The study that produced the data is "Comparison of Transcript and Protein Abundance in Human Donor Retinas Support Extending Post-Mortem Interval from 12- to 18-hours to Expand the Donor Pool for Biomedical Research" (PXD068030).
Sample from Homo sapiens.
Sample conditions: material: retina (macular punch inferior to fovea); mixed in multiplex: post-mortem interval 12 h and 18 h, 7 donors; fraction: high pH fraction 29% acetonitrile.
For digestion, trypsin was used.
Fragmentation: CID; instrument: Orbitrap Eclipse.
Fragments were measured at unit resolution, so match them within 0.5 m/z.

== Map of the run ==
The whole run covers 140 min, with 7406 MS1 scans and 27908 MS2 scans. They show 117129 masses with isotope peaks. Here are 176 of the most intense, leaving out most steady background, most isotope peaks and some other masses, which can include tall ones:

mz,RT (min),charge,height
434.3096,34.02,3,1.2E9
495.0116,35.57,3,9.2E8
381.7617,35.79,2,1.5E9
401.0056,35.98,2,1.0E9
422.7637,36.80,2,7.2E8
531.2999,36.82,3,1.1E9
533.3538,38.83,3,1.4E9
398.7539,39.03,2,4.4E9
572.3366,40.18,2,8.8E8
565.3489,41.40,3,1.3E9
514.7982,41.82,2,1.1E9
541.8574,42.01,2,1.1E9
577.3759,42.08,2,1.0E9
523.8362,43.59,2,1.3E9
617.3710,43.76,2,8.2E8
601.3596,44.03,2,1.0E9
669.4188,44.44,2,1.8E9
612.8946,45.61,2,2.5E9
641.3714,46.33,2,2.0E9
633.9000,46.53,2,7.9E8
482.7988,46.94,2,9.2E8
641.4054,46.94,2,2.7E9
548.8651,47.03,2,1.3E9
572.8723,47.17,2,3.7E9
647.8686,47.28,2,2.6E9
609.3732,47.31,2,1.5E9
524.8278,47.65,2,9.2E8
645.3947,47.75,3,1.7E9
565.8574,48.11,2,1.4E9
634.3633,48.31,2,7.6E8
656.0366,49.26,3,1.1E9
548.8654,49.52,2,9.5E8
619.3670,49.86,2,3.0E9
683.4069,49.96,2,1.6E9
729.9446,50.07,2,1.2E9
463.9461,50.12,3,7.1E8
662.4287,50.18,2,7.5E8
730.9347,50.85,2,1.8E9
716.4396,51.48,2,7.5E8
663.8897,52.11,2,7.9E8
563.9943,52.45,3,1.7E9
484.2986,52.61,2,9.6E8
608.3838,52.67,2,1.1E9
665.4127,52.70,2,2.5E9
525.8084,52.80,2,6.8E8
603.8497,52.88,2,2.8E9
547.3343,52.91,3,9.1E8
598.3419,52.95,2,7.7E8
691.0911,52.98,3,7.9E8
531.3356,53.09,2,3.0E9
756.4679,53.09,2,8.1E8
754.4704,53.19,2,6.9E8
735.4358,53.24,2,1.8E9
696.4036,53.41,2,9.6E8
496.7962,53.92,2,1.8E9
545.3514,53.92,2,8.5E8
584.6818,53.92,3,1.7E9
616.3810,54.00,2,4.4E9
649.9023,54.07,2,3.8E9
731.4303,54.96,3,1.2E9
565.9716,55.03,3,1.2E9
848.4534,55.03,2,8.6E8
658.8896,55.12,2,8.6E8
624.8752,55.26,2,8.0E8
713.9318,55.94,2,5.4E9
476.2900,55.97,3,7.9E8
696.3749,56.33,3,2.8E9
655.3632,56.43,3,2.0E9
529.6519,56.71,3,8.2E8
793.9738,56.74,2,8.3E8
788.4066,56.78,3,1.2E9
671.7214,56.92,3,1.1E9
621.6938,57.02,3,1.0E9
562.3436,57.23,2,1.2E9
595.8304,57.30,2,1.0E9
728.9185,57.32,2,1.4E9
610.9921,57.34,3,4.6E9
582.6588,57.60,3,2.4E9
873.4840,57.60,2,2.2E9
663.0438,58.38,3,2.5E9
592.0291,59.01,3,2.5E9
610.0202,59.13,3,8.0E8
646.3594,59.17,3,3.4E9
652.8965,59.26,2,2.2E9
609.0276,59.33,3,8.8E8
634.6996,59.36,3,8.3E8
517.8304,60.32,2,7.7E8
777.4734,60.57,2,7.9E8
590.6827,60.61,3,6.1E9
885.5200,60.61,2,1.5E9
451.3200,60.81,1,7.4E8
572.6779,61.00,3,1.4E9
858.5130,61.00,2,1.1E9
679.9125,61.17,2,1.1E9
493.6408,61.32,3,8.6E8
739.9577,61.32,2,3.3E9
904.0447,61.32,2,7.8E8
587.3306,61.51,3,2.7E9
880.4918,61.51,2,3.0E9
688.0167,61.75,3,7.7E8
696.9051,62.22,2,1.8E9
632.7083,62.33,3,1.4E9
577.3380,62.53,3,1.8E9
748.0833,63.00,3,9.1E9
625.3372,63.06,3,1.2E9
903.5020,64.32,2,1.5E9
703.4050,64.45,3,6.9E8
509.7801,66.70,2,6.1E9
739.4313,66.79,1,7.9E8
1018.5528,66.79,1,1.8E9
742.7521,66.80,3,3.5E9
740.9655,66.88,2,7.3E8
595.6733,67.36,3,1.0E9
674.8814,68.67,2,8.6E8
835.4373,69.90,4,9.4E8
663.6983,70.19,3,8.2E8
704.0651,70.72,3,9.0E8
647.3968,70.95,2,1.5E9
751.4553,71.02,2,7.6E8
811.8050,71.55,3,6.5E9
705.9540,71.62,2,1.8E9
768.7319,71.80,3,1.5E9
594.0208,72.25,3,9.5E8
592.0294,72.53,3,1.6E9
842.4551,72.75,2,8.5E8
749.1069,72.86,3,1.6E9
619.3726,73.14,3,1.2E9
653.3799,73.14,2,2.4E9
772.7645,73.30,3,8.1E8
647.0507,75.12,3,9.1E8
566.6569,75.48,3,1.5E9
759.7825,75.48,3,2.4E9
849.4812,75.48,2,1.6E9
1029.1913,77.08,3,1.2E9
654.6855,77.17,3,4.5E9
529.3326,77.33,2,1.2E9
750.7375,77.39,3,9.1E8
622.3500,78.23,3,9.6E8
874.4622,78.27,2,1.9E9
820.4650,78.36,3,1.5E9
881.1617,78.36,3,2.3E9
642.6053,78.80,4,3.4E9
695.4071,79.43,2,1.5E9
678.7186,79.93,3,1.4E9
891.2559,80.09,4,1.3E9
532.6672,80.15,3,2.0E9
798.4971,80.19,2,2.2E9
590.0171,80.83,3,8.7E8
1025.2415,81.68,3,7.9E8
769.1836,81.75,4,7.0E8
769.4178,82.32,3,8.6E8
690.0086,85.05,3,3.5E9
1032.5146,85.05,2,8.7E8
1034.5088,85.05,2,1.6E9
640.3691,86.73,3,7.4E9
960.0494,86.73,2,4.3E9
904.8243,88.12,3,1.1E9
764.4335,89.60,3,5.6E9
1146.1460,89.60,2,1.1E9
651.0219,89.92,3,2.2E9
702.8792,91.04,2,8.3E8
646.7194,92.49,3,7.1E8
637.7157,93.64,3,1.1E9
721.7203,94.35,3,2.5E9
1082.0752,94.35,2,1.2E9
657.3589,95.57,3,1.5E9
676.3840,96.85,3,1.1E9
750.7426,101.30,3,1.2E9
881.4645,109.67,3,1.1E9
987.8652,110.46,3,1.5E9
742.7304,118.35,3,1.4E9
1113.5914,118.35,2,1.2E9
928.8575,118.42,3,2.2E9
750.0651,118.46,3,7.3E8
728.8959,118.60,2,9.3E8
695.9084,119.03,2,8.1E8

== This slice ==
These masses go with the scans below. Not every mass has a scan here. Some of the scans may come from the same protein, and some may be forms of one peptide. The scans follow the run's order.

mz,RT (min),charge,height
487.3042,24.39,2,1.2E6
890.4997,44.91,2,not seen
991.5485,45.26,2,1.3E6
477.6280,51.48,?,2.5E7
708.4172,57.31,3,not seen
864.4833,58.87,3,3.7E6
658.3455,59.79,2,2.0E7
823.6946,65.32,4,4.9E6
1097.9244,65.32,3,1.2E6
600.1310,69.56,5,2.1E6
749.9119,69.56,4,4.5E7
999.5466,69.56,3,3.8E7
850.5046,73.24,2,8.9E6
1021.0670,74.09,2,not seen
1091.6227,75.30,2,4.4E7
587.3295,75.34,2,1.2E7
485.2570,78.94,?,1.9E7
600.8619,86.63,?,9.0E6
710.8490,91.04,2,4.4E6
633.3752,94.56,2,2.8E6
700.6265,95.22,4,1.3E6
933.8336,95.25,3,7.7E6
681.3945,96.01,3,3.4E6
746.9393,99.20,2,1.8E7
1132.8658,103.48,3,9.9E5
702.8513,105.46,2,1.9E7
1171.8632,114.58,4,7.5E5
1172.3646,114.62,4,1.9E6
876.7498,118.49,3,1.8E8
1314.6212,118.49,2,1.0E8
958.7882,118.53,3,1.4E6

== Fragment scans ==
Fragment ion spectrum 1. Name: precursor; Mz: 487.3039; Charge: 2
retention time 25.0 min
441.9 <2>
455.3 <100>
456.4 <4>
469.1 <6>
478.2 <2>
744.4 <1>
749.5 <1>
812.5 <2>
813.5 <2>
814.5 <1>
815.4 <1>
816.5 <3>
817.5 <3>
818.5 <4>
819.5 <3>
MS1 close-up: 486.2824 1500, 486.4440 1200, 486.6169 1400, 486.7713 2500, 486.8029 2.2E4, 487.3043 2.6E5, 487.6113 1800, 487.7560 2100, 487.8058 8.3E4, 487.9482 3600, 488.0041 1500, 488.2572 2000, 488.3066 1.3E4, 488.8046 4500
Fragment matches: -
Rank 1: no reliable match

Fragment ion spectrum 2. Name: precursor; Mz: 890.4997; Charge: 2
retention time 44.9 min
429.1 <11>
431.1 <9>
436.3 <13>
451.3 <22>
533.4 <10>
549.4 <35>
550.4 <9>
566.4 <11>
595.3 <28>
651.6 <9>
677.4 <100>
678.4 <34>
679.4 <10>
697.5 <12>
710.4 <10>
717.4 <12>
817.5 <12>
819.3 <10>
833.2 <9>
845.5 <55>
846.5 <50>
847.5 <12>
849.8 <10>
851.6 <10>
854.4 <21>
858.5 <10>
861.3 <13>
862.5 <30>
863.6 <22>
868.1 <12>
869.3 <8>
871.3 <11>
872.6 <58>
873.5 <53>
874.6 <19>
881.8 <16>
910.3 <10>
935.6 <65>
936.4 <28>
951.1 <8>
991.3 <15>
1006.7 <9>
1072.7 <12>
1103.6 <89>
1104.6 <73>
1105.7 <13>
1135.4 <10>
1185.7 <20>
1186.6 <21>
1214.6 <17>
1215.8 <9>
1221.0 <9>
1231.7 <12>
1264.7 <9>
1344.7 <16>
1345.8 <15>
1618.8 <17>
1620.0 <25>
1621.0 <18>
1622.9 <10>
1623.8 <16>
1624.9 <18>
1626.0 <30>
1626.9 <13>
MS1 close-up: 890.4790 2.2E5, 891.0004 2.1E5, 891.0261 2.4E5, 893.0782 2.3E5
Fragment matches:
436.3 → b1
451.3 → y1
549.4 → b2
550.4 → b2+i
595.3 → y3
677.4 → b3
678.4 → b3+i
710.4 → y4
817.5 → a5
845.5 → b5
935.6 → y6
936.4 → y6+i
1006.7 → y7
1103.6 → y8
1104.6 → y8+i
1185.7 → b8
1214.6 → y9-NH3
1215.8 → y9-NH3+i
1231.7 → y9
1344.7 → y10
1345.8 → y10+i
Rank 1: (tmtpro)-MLQPAPQDSGK(tmtpro)
Match probability: 0.99
Other candidates: nothing close

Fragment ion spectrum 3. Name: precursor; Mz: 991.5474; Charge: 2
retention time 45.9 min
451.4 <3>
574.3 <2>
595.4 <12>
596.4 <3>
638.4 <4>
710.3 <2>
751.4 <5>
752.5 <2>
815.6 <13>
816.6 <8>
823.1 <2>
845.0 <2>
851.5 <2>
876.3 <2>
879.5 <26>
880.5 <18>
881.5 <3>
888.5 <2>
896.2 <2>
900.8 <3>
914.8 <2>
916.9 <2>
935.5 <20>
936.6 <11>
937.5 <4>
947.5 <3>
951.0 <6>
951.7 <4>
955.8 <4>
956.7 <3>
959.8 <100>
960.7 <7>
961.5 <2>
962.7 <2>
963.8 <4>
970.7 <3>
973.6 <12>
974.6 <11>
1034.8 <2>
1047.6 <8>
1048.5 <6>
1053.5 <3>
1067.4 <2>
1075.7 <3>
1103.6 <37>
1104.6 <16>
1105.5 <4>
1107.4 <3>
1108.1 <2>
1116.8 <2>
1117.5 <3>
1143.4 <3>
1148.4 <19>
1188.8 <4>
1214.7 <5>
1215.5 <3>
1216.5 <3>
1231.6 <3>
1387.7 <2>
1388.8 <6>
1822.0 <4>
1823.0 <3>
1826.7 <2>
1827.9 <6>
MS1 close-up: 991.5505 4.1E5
Against scan 2, the neutral mass is about 202.10 Da heavier. The peaks in common include that scan's y1, y3, y6, y8 and y9. Shifted by that mass: that scan's b1 to 638.4 (b3 here), b2 to 751.4 (b4 here), b3 to 879.5 (b5 here), b5 to 1047.6 (b7 here), b8 to 1387.7 (b10 here).
Fragment matches:
451.4 → y1
595.4 → y3
596.4 → y3+i
638.4 → b3
751.4 → b4
752.5 → b4+i
879.5 → b5
880.5 → b5+i
935.5 → y6
936.6 → y6+i
1047.6 → b7
1048.5 → b7+i
1103.6 → y8
1104.6 → y8+i
1214.7 → y9-NH3
1215.5 → y9-NH3+i
1231.6 → y9
1387.7 → b10
Rank 1: (tmtpro)-SVM(ox)LQPAPQDSGK(tmtpro)
Match probability: 0.99
Other candidates: nothing close

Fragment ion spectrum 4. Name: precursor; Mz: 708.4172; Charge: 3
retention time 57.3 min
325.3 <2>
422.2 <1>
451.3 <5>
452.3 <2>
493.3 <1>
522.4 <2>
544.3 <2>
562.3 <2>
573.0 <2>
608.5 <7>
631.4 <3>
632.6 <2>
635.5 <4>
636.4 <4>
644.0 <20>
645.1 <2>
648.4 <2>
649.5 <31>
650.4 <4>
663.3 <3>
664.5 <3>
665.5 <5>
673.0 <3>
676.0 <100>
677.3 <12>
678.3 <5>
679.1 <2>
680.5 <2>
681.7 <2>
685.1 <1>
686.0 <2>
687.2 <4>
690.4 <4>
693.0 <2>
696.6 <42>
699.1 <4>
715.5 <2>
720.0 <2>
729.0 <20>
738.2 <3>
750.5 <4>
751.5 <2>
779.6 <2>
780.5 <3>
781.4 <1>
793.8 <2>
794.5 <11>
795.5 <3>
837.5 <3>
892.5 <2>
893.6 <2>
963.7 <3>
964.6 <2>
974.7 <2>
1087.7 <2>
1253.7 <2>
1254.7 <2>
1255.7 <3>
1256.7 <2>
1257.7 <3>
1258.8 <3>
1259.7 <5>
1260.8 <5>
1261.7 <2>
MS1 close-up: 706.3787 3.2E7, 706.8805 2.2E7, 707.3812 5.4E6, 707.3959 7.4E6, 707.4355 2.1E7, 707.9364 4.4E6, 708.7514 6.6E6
Fragment matches:
451.3 → y1
573.0 → b8²⁺
644.0 → b10²⁺
649.5 → y3
650.4 → y3+i
665.5 → y11²⁺
729.0 → b12-H2O²⁺
750.5 → y4
751.5 → y4+i
794.5 → b4
795.5 → b4+i
837.5 → y5
1087.7 → b7
Rank 1: (tmtpro)-VQVYPPVGAASTPTK(tmtpro)
Match probability: 0.90
Other candidates: nothing close

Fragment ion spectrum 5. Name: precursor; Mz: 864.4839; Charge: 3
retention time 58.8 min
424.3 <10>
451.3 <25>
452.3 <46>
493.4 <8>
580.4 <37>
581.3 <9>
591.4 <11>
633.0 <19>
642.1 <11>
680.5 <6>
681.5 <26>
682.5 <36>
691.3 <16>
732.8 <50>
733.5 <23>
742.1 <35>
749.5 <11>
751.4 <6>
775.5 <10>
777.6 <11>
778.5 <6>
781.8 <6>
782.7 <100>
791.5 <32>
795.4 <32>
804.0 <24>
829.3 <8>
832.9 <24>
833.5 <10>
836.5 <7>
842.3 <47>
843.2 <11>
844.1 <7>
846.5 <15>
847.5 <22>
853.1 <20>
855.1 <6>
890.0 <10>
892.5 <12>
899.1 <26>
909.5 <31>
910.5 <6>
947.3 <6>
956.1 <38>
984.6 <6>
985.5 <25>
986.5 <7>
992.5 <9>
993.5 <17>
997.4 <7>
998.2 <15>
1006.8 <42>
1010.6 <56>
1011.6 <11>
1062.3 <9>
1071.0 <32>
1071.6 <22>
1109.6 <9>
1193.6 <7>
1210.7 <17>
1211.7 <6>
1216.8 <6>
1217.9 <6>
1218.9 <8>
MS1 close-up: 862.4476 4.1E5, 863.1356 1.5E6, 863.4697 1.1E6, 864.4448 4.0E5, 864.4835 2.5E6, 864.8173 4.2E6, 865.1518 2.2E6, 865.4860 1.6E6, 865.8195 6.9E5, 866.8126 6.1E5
Fragment matches:
424.3 → a1
451.3 → y1
452.3 → b1
493.4 → b6²⁺
580.4 → y2
581.3 → y2+i
591.4 → b8²⁺
633.0 → b9-H2O²⁺
642.1 → b9²⁺
681.5 → y3
682.5 → b10-H2O²⁺
691.3 → b10²⁺
742.1 → b11²⁺
775.5 → b4
782.7 → b12-H2O²⁺
791.5 → b12²⁺
795.4 → y4
804.0 → y12²⁺
842.3 → b13²⁺
890.0 → b14-H2O²⁺
892.5 → y5-NH3
899.1 → b14²⁺
909.5 → y5
910.5 → y5+i
956.1 → b15²⁺
985.5 → b6
986.5 → b6+i
1006.8 → b16²⁺
1010.6 → y6
1011.6 → y6+i
1062.3 → b17-H2O²⁺ or y17-NH3²⁺
1071.0 → b17²⁺ or y17²⁺
1109.6 → y7
1193.6 → y8-NH3
1210.7 → y8
1211.7 → y8+i
Rank 1: (tmtpro)-FHGEPIPVTVTVTNNTEK(tmtpro)
Match probability: 0.99
Other candidates: nothing close

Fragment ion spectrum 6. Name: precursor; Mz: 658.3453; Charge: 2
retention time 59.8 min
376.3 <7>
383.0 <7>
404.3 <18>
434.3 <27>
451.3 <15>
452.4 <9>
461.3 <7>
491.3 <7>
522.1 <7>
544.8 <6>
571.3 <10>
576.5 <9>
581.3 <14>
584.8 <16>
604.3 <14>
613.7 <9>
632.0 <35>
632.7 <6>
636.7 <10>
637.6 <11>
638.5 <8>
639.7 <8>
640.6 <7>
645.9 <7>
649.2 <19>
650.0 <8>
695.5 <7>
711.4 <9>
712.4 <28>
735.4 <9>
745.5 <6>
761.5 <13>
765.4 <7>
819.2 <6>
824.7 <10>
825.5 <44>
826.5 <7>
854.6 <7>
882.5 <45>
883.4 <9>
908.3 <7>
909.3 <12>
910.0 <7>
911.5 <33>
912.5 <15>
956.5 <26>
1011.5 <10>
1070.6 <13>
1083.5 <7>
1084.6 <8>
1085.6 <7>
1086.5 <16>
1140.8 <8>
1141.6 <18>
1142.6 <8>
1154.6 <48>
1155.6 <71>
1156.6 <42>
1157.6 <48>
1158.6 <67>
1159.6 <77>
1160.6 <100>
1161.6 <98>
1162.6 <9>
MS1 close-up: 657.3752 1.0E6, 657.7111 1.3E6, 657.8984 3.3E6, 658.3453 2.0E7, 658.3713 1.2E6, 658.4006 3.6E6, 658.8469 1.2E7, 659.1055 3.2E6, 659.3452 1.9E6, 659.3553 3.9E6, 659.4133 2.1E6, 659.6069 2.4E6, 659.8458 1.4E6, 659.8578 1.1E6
Fragment matches:
434.3 → b1
491.3 → y4
581.3 → b2
604.3 → y5
649.2 → p-H2O²⁺
712.4 → b3
735.4 → y6
825.5 → b4
826.5 → b4+i
882.5 → y7
883.4 → y7+i
956.5 → b5
1070.6 → b6
1141.6 → b7
1142.6 → b7+i
Rank 1: (tmtpro)-EFMLMNAR
Match probability: 0.99
Other candidates: nothing close

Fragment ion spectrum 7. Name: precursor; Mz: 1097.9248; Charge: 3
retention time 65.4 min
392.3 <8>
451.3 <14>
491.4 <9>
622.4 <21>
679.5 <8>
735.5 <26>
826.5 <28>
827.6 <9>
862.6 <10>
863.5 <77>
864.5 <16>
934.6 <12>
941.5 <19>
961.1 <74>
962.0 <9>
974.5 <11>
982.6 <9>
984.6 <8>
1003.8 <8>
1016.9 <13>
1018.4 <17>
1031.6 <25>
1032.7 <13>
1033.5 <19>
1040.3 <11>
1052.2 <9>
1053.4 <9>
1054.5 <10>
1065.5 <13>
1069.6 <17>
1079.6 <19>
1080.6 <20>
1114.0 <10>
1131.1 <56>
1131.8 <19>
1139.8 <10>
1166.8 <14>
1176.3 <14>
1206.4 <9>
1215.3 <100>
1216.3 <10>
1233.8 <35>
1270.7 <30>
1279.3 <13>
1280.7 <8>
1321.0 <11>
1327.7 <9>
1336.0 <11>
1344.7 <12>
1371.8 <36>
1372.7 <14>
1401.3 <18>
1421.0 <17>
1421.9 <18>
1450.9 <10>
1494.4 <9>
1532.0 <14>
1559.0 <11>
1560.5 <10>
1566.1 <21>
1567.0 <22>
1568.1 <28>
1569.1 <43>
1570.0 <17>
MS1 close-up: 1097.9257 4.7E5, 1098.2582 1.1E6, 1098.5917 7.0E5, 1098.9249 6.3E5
Fragment matches:
392.3 → b1
451.3 → y1
491.4 → b2
622.4 → b3
679.5 → y3
735.5 → b4
826.5 → y4
827.6 → y4+i
863.5 → b5
864.5 → b5+i
934.6 → y20³⁺
941.5 → y5
961.1 → y12²⁺
974.5 → b13²⁺
1003.8 → a7
1018.4 → b14²⁺ or y13²⁺
1031.6 → b7
1032.7 → b7+i
1079.6 → y7-H2O
1080.6 → y7-NH3
1131.1 → y15²⁺
1166.8 → y16²⁺
1176.3 → b17²⁺
1215.3 → y17²⁺
1233.8 → b18²⁺
1279.3 → y18²⁺
1327.7 → y9-NH3
1336.0 → y19²⁺
1344.7 → y9
1371.8 → b10 or b20²⁺
1401.3 → y20²⁺
1450.9 → y21²⁺
Rank 1: (tmtpro)-SVMLQPAPQDSGK(tmtpro)SC(cam)GVDFEVK(tmtpro)
Match probability: 0.99
Other candidates: nothing close

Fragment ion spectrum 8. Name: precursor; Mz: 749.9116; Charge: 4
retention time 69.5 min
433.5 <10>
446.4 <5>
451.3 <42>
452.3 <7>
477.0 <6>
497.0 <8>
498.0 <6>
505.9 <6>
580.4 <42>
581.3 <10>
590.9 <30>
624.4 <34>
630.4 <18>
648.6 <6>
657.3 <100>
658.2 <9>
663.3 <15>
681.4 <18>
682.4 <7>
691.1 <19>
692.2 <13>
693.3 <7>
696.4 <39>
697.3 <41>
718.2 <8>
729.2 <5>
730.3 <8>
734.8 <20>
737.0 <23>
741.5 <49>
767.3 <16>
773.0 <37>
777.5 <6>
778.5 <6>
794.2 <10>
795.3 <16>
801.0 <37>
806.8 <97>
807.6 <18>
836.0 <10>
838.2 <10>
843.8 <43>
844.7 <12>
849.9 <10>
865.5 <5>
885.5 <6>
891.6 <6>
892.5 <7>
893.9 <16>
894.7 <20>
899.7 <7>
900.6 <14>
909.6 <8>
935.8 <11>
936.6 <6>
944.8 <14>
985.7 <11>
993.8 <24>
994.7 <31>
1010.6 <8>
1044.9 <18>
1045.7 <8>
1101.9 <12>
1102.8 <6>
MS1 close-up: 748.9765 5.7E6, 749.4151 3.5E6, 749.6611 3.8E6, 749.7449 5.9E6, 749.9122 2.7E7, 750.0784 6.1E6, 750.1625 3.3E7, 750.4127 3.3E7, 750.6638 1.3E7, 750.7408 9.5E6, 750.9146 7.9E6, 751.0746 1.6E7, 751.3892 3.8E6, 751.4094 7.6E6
Compared with scan 5, the neutral mass is about 405.19 Da heavier. Shared peaks include scan 5's y1, y2, y3, y5 and y6. Moved by the same mass, divided by the ion's charge: scan 5's b6²⁺ to 696.4 (b9²⁺ here), b8²⁺ to 794.2 (b11²⁺ here), b10²⁺ to 893.9 (b13²⁺ here), b11²⁺ to 944.8 (b14²⁺ here), b13²⁺ to 1044.9 (b16²⁺ here).
Fragment matches:
451.3 → y1
452.3 → y1+i
505.9 → y6²⁺
580.4 → y2
581.3 → y2+i
590.9 → b7²⁺
681.4 → y3
696.4 → b9²⁺
777.5 → y4-H2O
778.5 → y4-NH3
794.2 → b11²⁺
891.6 → y5-H2O
892.5 → y5-NH3
893.9 → b13²⁺
909.6 → y5
944.8 → b14²⁺
1010.6 → y6
1044.9 → b16²⁺
1101.9 → b17²⁺
Rank 1: (tmtpro)-EIYFHGEPIPVTVTVTNNTEK(tmtpro)
Match probability: 0.99
Other candidates: nothing close

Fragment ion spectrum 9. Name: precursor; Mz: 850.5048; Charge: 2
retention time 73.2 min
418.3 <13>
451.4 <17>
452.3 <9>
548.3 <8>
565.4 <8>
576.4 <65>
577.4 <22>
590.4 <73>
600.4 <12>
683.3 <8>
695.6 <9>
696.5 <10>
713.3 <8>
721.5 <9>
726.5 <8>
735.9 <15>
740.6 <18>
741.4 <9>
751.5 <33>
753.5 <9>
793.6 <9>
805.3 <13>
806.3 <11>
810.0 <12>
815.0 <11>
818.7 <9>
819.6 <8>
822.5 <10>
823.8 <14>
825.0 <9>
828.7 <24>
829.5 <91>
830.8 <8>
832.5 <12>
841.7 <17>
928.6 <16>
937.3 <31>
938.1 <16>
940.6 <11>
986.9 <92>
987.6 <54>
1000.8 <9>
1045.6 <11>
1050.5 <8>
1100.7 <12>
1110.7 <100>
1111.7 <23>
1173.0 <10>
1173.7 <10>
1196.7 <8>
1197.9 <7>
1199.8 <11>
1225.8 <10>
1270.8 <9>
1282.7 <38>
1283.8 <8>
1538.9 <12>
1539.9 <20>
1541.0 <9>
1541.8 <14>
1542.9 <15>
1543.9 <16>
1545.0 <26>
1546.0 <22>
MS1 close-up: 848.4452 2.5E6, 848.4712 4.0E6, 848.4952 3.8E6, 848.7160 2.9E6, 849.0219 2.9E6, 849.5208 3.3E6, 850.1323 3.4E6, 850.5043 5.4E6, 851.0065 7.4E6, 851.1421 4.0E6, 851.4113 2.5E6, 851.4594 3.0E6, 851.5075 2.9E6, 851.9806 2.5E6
Fragment matches:
418.3 → b1
590.4 → b3
600.4 → y6
696.5 → y7-NH3
713.3 → y7
841.7 → p-H2O²⁺
940.6 → y9
987.6 → b7
1100.7 → b8
1110.7 → y11
1111.7 → y11+i
1199.8 → b9
1225.8 → y12
1270.8 → b10
1282.7 → y13
1283.8 → y13+i
Rank 1: (tmtpro)-LGN(deam)GINIIVATPGR
Match probability: 0.99
Other candidates: nothing close

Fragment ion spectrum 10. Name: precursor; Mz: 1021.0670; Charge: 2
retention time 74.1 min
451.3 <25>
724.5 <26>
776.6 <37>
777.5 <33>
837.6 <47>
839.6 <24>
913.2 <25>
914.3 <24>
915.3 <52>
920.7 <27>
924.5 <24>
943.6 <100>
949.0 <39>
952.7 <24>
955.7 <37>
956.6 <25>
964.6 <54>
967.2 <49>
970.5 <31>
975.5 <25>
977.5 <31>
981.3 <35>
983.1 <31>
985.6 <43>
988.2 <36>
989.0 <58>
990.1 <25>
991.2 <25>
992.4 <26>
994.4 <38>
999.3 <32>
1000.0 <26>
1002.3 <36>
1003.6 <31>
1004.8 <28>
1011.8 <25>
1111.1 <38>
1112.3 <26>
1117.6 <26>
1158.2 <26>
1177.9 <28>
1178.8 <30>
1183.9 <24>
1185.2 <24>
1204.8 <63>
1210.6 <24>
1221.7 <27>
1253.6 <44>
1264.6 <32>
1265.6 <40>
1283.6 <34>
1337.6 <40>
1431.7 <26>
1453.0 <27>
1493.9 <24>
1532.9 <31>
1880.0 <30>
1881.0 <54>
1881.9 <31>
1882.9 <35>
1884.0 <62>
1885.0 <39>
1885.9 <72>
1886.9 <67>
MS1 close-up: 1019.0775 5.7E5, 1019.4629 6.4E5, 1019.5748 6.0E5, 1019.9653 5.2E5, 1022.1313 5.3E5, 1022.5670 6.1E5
Fragment matches:
724.5 → b4
837.6 → b5
915.3 → y8
924.5 → b6
1117.6 → y10
1204.8 → y11
1221.7 → b9-H2O
1431.7 → y13
1532.9 → y14
Rank 1: (tmtpro)-GFTNLSTTLSAQELVR
Match probability: 0.90
Other candidates: nothing close

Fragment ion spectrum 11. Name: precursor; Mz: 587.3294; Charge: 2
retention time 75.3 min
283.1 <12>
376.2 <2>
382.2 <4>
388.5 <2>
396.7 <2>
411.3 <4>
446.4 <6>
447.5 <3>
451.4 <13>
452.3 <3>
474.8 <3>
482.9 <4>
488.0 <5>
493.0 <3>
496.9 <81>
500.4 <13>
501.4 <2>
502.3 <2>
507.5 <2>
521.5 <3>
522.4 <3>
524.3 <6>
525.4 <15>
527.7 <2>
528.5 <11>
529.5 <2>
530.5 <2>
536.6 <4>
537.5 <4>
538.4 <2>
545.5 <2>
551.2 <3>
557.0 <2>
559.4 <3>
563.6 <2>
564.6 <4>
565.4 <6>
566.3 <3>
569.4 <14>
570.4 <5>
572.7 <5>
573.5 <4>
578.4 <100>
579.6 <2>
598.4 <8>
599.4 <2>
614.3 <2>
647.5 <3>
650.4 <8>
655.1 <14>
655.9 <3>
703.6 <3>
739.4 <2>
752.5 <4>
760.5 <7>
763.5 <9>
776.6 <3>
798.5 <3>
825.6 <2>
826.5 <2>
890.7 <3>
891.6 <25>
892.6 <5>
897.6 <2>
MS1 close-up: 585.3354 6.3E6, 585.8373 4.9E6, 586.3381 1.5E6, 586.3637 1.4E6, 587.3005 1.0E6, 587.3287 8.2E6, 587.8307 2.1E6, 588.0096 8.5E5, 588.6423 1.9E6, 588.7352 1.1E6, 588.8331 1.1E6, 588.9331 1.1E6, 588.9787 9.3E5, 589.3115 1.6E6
Fragment matches:
283.1 → y2
376.2 → b1
578.4 → p-H2O²⁺
647.5 → b4
760.5 → b5
798.5 → y7
891.6 → b6
892.6 → b6+i
Rank 1: (tmtpro)-ALASLMTY
Match probability: 0.55
Other candidates: other, probability 0.45

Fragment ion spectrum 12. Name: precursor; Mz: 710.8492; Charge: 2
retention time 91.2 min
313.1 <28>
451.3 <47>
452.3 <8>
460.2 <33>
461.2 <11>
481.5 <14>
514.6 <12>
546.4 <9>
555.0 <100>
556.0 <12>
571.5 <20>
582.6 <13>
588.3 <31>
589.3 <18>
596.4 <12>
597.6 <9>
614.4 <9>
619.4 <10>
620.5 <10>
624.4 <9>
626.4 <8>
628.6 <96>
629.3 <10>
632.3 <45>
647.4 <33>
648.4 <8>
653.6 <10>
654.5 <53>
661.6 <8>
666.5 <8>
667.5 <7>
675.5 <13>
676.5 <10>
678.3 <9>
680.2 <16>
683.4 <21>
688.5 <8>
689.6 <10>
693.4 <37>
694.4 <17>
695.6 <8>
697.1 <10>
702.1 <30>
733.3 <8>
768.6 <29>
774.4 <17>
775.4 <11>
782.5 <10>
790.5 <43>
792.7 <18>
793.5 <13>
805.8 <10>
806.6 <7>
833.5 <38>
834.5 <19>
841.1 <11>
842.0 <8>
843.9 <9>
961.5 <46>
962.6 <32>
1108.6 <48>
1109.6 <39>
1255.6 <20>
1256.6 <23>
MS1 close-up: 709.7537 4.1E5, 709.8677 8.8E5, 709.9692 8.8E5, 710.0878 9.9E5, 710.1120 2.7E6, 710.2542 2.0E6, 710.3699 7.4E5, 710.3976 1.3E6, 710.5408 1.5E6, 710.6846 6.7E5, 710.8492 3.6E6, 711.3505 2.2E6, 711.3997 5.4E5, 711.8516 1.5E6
Fragment matches:
313.1 → y2
460.2 → y3
461.2 → y3+i
588.3 → y4
619.4 → a4
647.4 → b4
648.4 → b4+i
702.1 → p-H2O²⁺
774.4 → y5
833.5 → b5
834.5 → b5+i
961.5 → b6
962.6 → b6+i
1108.6 → b7
1109.6 → b7+i
1255.6 → b8
Rank 1: (tmtpro)-AEAAWQFFM(ox)
Match probability: 0.99
Other candidates: nothing close

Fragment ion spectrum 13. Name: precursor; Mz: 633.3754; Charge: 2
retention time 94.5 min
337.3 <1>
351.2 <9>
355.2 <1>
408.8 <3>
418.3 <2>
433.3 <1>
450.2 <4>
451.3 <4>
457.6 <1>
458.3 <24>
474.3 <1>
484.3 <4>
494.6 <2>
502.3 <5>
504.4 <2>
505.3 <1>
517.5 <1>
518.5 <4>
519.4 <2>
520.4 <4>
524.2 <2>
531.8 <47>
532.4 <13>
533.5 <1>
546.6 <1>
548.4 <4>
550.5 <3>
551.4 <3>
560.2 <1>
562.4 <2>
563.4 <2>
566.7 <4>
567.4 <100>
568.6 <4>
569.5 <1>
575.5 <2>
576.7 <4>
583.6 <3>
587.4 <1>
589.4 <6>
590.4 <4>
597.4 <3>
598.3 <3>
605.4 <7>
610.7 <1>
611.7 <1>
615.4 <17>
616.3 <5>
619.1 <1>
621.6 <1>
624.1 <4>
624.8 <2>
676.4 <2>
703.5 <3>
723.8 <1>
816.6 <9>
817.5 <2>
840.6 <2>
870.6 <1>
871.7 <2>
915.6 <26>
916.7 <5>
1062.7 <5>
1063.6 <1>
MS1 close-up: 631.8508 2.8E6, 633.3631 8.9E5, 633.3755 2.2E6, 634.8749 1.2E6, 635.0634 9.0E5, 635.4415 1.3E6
Fragment matches:
351.2 → y3
450.2 → y4
562.4 → a3
590.4 → b3
703.5 → b4
816.6 → b5
817.5 → b5+i
915.6 → b6
916.7 → b6+i
1062.7 → b7
1063.6 → b7+i
Rank 1: (tmtpro)-DAVLLVFAN
Match probability: 0.85
Other candidates: other, probability 0.15

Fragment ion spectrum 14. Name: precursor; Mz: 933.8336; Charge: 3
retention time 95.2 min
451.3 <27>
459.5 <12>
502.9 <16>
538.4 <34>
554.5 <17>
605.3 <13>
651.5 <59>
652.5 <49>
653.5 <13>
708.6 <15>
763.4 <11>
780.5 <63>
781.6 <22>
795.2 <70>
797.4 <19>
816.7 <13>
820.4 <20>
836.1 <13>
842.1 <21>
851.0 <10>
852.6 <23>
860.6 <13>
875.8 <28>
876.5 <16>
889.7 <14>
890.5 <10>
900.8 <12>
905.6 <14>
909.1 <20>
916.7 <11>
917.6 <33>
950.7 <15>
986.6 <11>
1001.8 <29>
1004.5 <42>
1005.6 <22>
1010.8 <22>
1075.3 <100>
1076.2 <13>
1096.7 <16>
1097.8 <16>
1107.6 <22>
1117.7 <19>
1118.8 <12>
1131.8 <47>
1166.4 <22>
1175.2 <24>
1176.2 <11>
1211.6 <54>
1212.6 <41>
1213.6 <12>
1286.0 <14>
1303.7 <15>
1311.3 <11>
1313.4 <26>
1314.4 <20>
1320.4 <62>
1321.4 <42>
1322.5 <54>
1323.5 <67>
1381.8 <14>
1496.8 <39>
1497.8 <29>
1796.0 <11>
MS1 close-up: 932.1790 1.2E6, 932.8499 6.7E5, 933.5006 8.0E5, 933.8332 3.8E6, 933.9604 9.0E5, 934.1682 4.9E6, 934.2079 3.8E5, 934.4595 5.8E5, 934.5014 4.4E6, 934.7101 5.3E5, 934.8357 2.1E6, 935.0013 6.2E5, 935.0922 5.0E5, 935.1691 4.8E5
Fragment matches:
451.3 → y1
459.5 → y5²⁺
502.9 → y6²⁺
538.4 → y2
605.3 → b3
651.5 → y3
763.4 → b5
780.5 → y4
781.6 → y4+i
795.2 → y11²⁺
820.4 → b6
842.1 → b13²⁺
852.6 → y12²⁺
889.7 → b14-H2O²⁺
905.6 → a7
917.6 → y5
986.6 → y6-H2O
1004.5 → y6
1005.6 → y6+i
1075.3 → b17²⁺
1096.7 → b8
1117.7 → y7
1118.8 → y7+i
1131.8 → b18²⁺
1175.2 → b19²⁺
1211.6 → b9
1303.7 → y8
1381.8 → b11
1496.8 → b12
1497.8 → b12+i
1796.0 → b14
Rank 1: (tmtpro)-ATQGTGLYDGLDWLSHELSK(tmtpro)
Match probability: 0.99
Other candidates: nothing close

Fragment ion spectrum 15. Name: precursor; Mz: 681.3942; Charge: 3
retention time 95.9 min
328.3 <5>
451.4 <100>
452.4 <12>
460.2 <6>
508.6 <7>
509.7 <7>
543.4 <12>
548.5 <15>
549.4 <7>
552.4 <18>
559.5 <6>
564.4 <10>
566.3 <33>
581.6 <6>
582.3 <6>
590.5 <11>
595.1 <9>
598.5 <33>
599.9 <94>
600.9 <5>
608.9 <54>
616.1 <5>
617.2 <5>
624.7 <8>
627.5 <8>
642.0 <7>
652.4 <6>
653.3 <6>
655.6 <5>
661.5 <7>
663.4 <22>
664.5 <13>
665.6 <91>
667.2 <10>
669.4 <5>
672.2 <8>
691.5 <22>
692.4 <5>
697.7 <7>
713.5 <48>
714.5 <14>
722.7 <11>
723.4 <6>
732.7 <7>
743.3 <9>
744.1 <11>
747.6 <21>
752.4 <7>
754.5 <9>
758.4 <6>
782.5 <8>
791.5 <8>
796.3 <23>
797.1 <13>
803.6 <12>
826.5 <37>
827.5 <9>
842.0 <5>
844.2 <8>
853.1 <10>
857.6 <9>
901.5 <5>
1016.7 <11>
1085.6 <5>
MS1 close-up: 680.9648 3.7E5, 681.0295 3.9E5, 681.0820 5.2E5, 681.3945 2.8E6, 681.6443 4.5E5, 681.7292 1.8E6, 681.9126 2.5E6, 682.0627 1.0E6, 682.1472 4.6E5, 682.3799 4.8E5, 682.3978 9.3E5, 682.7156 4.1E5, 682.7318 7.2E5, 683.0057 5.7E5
Fragment matches:
451.4 → y1
452.4 → y1+i
543.4 → b8-H2O²⁺
552.4 → b8²⁺
590.5 → b3
598.5 → y2
599.9 → b9-H2O²⁺
608.9 → b9²⁺
665.6 → b10²⁺
691.5 → b4
692.4 → b4+i
713.5 → y3
714.5 → y3+i
826.5 → y4
827.5 → y4+i
901.5 → b6
1016.7 → b7
Rank 1: (tmtpro)-GDLTPLDSLIDFK(tmtpro)
Match probability: 0.99
Other candidates: nothing close

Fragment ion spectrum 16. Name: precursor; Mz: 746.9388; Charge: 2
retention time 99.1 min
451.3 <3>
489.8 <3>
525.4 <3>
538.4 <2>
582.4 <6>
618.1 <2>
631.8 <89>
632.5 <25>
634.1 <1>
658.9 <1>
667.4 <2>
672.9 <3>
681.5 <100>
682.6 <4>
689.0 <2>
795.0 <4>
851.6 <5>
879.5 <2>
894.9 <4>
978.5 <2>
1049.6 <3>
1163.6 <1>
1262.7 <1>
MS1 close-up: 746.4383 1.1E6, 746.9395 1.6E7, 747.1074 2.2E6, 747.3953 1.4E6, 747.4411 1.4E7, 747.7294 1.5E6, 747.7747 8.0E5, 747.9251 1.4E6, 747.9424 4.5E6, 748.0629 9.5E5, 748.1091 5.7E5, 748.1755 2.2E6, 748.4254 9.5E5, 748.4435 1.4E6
Fragment matches:
851.6 → a5
879.5 → b5
978.5 → b6
1049.6 → b7
1163.6 → b8
1262.7 → b9
Rank 1: (tmtpro)-AFVEQVANVVL
Match probability: 0.90
Other candidates: nothing close

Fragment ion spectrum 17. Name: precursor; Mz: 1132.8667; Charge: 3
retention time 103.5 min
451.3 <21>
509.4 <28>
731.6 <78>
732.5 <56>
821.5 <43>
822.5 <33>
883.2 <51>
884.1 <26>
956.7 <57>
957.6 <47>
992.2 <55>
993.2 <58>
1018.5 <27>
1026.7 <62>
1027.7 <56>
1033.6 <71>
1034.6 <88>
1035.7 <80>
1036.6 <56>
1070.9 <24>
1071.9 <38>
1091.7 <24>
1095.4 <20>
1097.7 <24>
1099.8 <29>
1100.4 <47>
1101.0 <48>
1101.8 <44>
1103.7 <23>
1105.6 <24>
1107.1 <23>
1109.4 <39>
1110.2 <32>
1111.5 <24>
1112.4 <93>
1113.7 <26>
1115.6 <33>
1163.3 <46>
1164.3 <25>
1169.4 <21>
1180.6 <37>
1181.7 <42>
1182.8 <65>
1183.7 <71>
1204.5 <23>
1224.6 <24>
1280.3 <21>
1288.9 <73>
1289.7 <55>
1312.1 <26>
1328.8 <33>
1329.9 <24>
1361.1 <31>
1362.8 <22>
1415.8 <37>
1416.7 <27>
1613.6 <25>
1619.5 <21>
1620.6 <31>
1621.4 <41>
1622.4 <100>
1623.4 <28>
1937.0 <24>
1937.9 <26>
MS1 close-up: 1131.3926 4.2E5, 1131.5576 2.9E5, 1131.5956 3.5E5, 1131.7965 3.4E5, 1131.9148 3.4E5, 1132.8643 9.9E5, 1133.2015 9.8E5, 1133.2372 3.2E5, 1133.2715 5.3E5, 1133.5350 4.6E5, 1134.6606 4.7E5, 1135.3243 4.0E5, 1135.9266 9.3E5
Fragment matches:
509.4 → b6²⁺
731.6 → b10²⁺
821.5 → y6
883.2 → b13²⁺
956.7 → b14²⁺
992.2 → b15²⁺
1033.6 → y8
1109.4 → b17²⁺
1180.6 → y9
1182.8 → b18²⁺
1288.9 → b20²⁺
Rank 1: (tmtpro)-SC(cam)PRPDEAEDSSEFASFFPDFIWTVR
Match probability: 0.90
Other candidates: nothing close

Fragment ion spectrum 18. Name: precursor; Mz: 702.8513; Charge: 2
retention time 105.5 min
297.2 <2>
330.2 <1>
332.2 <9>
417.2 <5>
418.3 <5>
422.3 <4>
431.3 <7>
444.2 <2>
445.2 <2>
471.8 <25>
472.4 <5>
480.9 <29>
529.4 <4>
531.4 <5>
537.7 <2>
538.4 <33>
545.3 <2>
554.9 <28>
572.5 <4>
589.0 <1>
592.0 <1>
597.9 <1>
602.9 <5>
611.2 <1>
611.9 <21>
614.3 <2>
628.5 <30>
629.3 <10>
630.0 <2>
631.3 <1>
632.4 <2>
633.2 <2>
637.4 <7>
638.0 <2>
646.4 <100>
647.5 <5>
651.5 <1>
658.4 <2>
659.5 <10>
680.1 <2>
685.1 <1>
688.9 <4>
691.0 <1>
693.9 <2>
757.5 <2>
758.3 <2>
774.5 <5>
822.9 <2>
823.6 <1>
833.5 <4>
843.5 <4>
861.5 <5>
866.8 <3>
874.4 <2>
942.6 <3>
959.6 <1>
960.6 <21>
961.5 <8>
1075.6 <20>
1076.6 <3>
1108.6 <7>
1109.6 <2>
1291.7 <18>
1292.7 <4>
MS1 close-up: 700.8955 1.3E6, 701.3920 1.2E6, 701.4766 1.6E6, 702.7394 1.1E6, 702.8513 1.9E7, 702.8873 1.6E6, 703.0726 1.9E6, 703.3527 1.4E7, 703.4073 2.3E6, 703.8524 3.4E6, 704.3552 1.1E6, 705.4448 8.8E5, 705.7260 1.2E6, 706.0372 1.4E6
Against scan 12, this peptide measures about 16.00 Da lighter. Recurring here: scan 12's b5 and b7. Shifted by that mass: scan 12's y2 to 297.2, y4 to 572.5, y5 to 758.3.
Fragment matches:
297.2 → y2
572.5 → y4
758.3 → y5
833.5 → b5
1108.6 → b7
1109.6 → b7+i
Rank 1: (tmtpro)-AEAAWQFFM
Match probability: 0.70
Other candidates: other, probability 0.30

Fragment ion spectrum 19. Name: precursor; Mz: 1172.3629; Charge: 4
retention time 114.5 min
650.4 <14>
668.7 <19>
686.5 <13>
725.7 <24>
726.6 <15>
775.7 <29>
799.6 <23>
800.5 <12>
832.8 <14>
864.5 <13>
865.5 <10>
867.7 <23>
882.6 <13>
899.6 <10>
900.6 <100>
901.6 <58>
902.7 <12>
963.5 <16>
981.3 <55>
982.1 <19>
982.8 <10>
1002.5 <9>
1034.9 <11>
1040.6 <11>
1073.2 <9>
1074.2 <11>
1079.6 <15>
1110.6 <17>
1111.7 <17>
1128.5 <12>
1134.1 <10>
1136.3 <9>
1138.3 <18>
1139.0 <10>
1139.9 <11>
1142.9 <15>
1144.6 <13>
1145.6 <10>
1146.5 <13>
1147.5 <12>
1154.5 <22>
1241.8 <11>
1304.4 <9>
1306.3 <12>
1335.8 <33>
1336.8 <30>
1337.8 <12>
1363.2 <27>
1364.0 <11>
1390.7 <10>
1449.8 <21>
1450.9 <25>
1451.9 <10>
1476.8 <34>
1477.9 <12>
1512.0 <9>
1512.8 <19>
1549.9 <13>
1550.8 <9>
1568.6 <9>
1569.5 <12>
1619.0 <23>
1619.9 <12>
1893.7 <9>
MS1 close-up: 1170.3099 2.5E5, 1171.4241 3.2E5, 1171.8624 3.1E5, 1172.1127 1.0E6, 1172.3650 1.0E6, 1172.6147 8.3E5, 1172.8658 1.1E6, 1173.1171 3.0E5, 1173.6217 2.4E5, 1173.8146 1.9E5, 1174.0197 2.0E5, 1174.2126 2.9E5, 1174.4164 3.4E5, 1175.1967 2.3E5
Fragment matches:
686.5 → b4
799.6 → b5
800.5 → b5+i
864.5 → y8
882.6 → b6-H2O
900.6 → b6
901.6 → b6+i
963.5 → y9
981.3 → b16²⁺
1110.6 → y10
1335.8 → y12
1336.8 → y12+i
1449.8 → y13
1450.9 → b11
1451.9 → b11+i
1512.0 → y27²⁺
1549.9 → b12
1550.8 → b12+i
Rank 1: (tmtpro)-GQPVLTPPDQLVIANIDQSDFEGFSYVNPQFVHPILQSAV at M+2
Match probability: 0.45
Other candidates: (tmtpro)-GQPVLTPPDQLVIAN(deam)IDQSDFEGFSYVNPQFVHPILQSAV at M+1, probability 0.20; (tmtpro)-GQPVLTPPDQLVIANIDQ(deam)SDFEGFSYVNPQFVHPILQSAV at M+1, probability 0.10; other, probability 0.25
Deamidation and a 13C precursor both add about 1 Da.

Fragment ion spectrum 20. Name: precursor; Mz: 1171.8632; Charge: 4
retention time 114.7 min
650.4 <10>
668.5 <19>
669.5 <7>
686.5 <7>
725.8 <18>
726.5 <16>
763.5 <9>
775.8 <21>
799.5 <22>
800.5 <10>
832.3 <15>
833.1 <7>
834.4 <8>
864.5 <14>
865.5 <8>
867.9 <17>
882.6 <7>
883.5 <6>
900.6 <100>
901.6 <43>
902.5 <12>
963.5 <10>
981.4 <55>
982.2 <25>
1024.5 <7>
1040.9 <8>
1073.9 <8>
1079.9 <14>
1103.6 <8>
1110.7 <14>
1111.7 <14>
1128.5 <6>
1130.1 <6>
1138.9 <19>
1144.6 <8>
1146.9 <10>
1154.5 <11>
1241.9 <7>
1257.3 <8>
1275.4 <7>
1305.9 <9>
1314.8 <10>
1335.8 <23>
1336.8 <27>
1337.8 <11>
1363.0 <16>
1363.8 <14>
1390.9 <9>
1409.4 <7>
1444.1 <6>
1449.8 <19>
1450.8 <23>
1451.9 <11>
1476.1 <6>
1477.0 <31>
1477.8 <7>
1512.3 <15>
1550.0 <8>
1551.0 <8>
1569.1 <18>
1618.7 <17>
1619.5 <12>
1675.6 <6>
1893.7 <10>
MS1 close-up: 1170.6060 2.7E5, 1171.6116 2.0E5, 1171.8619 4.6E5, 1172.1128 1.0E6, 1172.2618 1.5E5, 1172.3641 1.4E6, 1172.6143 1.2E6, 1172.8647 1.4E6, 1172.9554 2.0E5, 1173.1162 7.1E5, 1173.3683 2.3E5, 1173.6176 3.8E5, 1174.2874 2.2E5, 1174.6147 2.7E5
Fragment matches:
686.5 → b4
799.5 → b5
800.5 → b5+i
864.5 → y8
865.5 → y8+i
882.6 → b6-H2O
900.6 → b6
901.6 → b6+i
963.5 → y9
981.4 → b16²⁺
1110.7 → y10
1335.8 → y12
1363.0 → y24²⁺
1449.8 → y13
1450.8 → b11
1451.9 → b11+i
1476.1 → y26²⁺
1550.0 → b12
1551.0 → b12+i
1569.1 → b26²⁺
1618.7 → b27²⁺
1675.6 → b28²⁺
Rank 1: (tmtpro)-GQPVLTPPDQLVIANIDQSDFEGFSYVNPQFVHPILQSAV
Match probability: 0.90
Other candidates: nothing close

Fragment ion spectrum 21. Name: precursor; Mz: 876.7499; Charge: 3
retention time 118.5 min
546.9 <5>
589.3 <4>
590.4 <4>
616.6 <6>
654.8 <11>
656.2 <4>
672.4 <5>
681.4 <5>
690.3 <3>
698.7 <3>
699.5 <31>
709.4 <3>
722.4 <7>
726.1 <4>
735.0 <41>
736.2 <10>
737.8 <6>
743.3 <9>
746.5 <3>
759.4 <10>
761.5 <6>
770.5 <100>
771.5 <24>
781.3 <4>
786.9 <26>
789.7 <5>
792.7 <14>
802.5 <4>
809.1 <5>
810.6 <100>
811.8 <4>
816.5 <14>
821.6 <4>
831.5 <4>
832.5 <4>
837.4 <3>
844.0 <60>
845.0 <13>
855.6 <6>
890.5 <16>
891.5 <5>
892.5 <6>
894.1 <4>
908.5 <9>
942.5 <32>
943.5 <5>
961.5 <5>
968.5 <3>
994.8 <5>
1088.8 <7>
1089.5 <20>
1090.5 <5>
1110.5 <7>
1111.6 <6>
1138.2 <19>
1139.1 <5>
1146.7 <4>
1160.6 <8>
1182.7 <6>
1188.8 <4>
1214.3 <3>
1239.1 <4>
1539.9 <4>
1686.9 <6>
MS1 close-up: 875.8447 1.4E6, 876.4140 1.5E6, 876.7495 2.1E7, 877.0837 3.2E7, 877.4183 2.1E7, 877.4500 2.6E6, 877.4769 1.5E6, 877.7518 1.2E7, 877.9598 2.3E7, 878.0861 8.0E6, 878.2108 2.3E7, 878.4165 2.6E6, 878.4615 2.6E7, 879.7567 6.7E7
Fragment matches:
690.3 → b10-H2O²⁺
699.5 → b10²⁺
735.0 → b11²⁺
761.5 → b12-H2O²⁺
770.5 → b12²⁺
844.0 → b13²⁺
892.5 → b14²⁺
942.5 → y8
943.5 → y8+i
1089.5 → y9
1090.5 → y9+i
1110.5 → b7
1138.2 → b18²⁺
1160.6 → y10
1188.8 → b19²⁺
1686.9 → b13
Rank 1: (tmtpro)-IPDDMSFSEAAAFPMNFVTAY
Match probability: 0.90
Other candidates: nothing close

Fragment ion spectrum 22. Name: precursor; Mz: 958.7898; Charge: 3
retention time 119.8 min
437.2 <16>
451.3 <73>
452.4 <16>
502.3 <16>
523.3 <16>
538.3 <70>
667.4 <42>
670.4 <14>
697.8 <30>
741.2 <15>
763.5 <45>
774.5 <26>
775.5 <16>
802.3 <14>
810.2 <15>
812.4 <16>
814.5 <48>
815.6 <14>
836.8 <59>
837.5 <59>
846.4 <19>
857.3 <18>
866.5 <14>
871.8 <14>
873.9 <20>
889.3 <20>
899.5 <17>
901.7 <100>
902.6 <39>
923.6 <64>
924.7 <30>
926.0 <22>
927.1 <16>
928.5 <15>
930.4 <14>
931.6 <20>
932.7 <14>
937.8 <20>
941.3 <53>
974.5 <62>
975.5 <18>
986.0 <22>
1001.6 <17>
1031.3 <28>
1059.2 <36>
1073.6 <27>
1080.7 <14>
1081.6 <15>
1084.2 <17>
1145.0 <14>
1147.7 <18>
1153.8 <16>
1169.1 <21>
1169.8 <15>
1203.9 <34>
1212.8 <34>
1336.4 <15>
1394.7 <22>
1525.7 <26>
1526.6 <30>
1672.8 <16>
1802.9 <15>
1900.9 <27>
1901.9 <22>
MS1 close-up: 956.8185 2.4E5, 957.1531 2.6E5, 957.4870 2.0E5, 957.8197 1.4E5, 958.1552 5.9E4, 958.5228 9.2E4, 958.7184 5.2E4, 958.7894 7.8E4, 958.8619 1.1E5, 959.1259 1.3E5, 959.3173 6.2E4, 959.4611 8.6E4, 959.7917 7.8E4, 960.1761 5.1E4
Fragment matches:
451.3 → y1
523.3 → b2
538.3 → y2
667.4 → y3
670.4 → b3
697.8 → b9²⁺
741.2 → y9²⁺
763.5 → b10²⁺
814.5 → y4
815.6 → y4+i
836.8 → b11²⁺
901.7 → b12²⁺
928.5 → y12-H2O²⁺
937.8 → y12²⁺
974.5 → y5
975.5 → y5+i
1031.3 → b14²⁺
1073.6 → y6
1169.1 → b16²⁺
1212.8 → b17²⁺
1394.7 → b9
1525.7 → b10
1526.6 → b10+i
1672.8 → b11
1900.9 → b13
1901.9 → b13+i
Rank 1: (tmtpro)-FAFTTEDYDMFEVC(cam)FESK(tmtpro)
Match probability: 0.99
Other candidates: nothing close

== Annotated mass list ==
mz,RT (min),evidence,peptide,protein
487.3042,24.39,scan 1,unknown,-
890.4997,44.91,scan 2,(tmtpro)-MLQPAPQDSGK(tmtpro),SAG
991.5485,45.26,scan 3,(tmtpro)-SVM(ox)LQPAPQDSGK(tmtpro),SAG
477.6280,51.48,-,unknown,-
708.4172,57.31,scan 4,(tmtpro)-VQVYPPVGAASTPTK(tmtpro),SAG
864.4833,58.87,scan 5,(tmtpro)-FHGEPIPVTVTVTNNTEK(tmtpro),SAG
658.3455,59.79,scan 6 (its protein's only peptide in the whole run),(tmtpro)-EFMLMNAR,PLGRKT (rests on one peptide)
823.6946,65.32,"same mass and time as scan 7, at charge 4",(tmtpro)-SVMLQPAPQDSGK(tmtpro)SC(cam)GVDFEVK(tmtpro),SAG
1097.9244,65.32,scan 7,(tmtpro)-SVMLQPAPQDSGK(tmtpro)SC(cam)GVDFEVK(tmtpro),SAG
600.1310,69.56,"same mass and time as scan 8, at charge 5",(tmtpro)-EIYFHGEPIPVTVTVTNNTEK(tmtpro),SAG
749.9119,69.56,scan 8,(tmtpro)-EIYFHGEPIPVTVTVTNNTEK(tmtpro),SAG
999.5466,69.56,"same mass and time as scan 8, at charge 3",(tmtpro)-EIYFHGEPIPVTVTVTNNTEK(tmtpro),SAG
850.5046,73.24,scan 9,(tmtpro)-LGN(deam)GINIIVATPGR,DDX18
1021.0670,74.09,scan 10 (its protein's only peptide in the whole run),(tmtpro)-GFTNLSTTLSAQELVR,ADCY8 (rests on one peptide)
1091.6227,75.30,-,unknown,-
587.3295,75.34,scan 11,(tmtpro)-ALASLMTY (uncertain),"GLUD1 (or a close relative), if the peptide is right"
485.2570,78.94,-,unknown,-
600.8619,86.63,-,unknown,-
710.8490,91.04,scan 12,(tmtpro)-AEAAWQFFM(ox),SAG
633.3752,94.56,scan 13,(tmtpro)-DAVLLVFAN,ARF5 (or a close relative)
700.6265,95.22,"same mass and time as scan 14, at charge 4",(tmtpro)-ATQGTGLYDGLDWLSHELSK(tmtpro),ARF5
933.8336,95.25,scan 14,(tmtpro)-ATQGTGLYDGLDWLSHELSK(tmtpro),ARF5
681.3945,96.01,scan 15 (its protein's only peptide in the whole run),(tmtpro)-GDLTPLDSLIDFK(tmtpro),GSDMA (rests on one peptide)
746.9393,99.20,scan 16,(tmtpro)-AFVEQVANVVL,SAG
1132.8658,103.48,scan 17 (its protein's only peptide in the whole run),(tmtpro)-SC(cam)PRPDEAEDSSEFASFFPDFIWTVR,GBP4 (rests on one peptide)
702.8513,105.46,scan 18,(tmtpro)-AEAAWQFFM (uncertain),"SAG, if the peptide is right"
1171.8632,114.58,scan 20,(tmtpro)-GQPVLTPPDQLVIANIDQSDFEGFSYVNPQFVHPILQSAV,PRKCA
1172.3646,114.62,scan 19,(tmtpro)-GQPVLTPPDQLVIANIDQSDFEGFSYVNPQFVHPILQSAV at M+2 (only a guess),"PRKCA, if the peptide is right"
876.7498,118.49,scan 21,(tmtpro)-IPDDMSFSEAAAFPMNFVTAY,VAT1L
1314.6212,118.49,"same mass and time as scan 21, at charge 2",(tmtpro)-IPDDMSFSEAAAFPMNFVTAY,VAT1L
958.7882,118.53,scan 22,(tmtpro)-FAFTTEDYDMFEVC(cam)FESK(tmtpro),TMED10

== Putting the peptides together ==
- Scans 2, 3, 4, 5, 7, 8, 12 and 16: 8 peptides of S-arrestin (SAG, P10523). These scans cover residues 92-106, 133-154, 194-202, 216-236 and 243-253 of its 405 residues. Scan 18 may belong here too.
- Scans 13 and 14: 2 peptides of ADP-ribosylation factor 5 (ARF5, P84085). These scans cover residues 118-126 and 160-179 of its 180 residues. 1 of the peptides could also come from a close relative.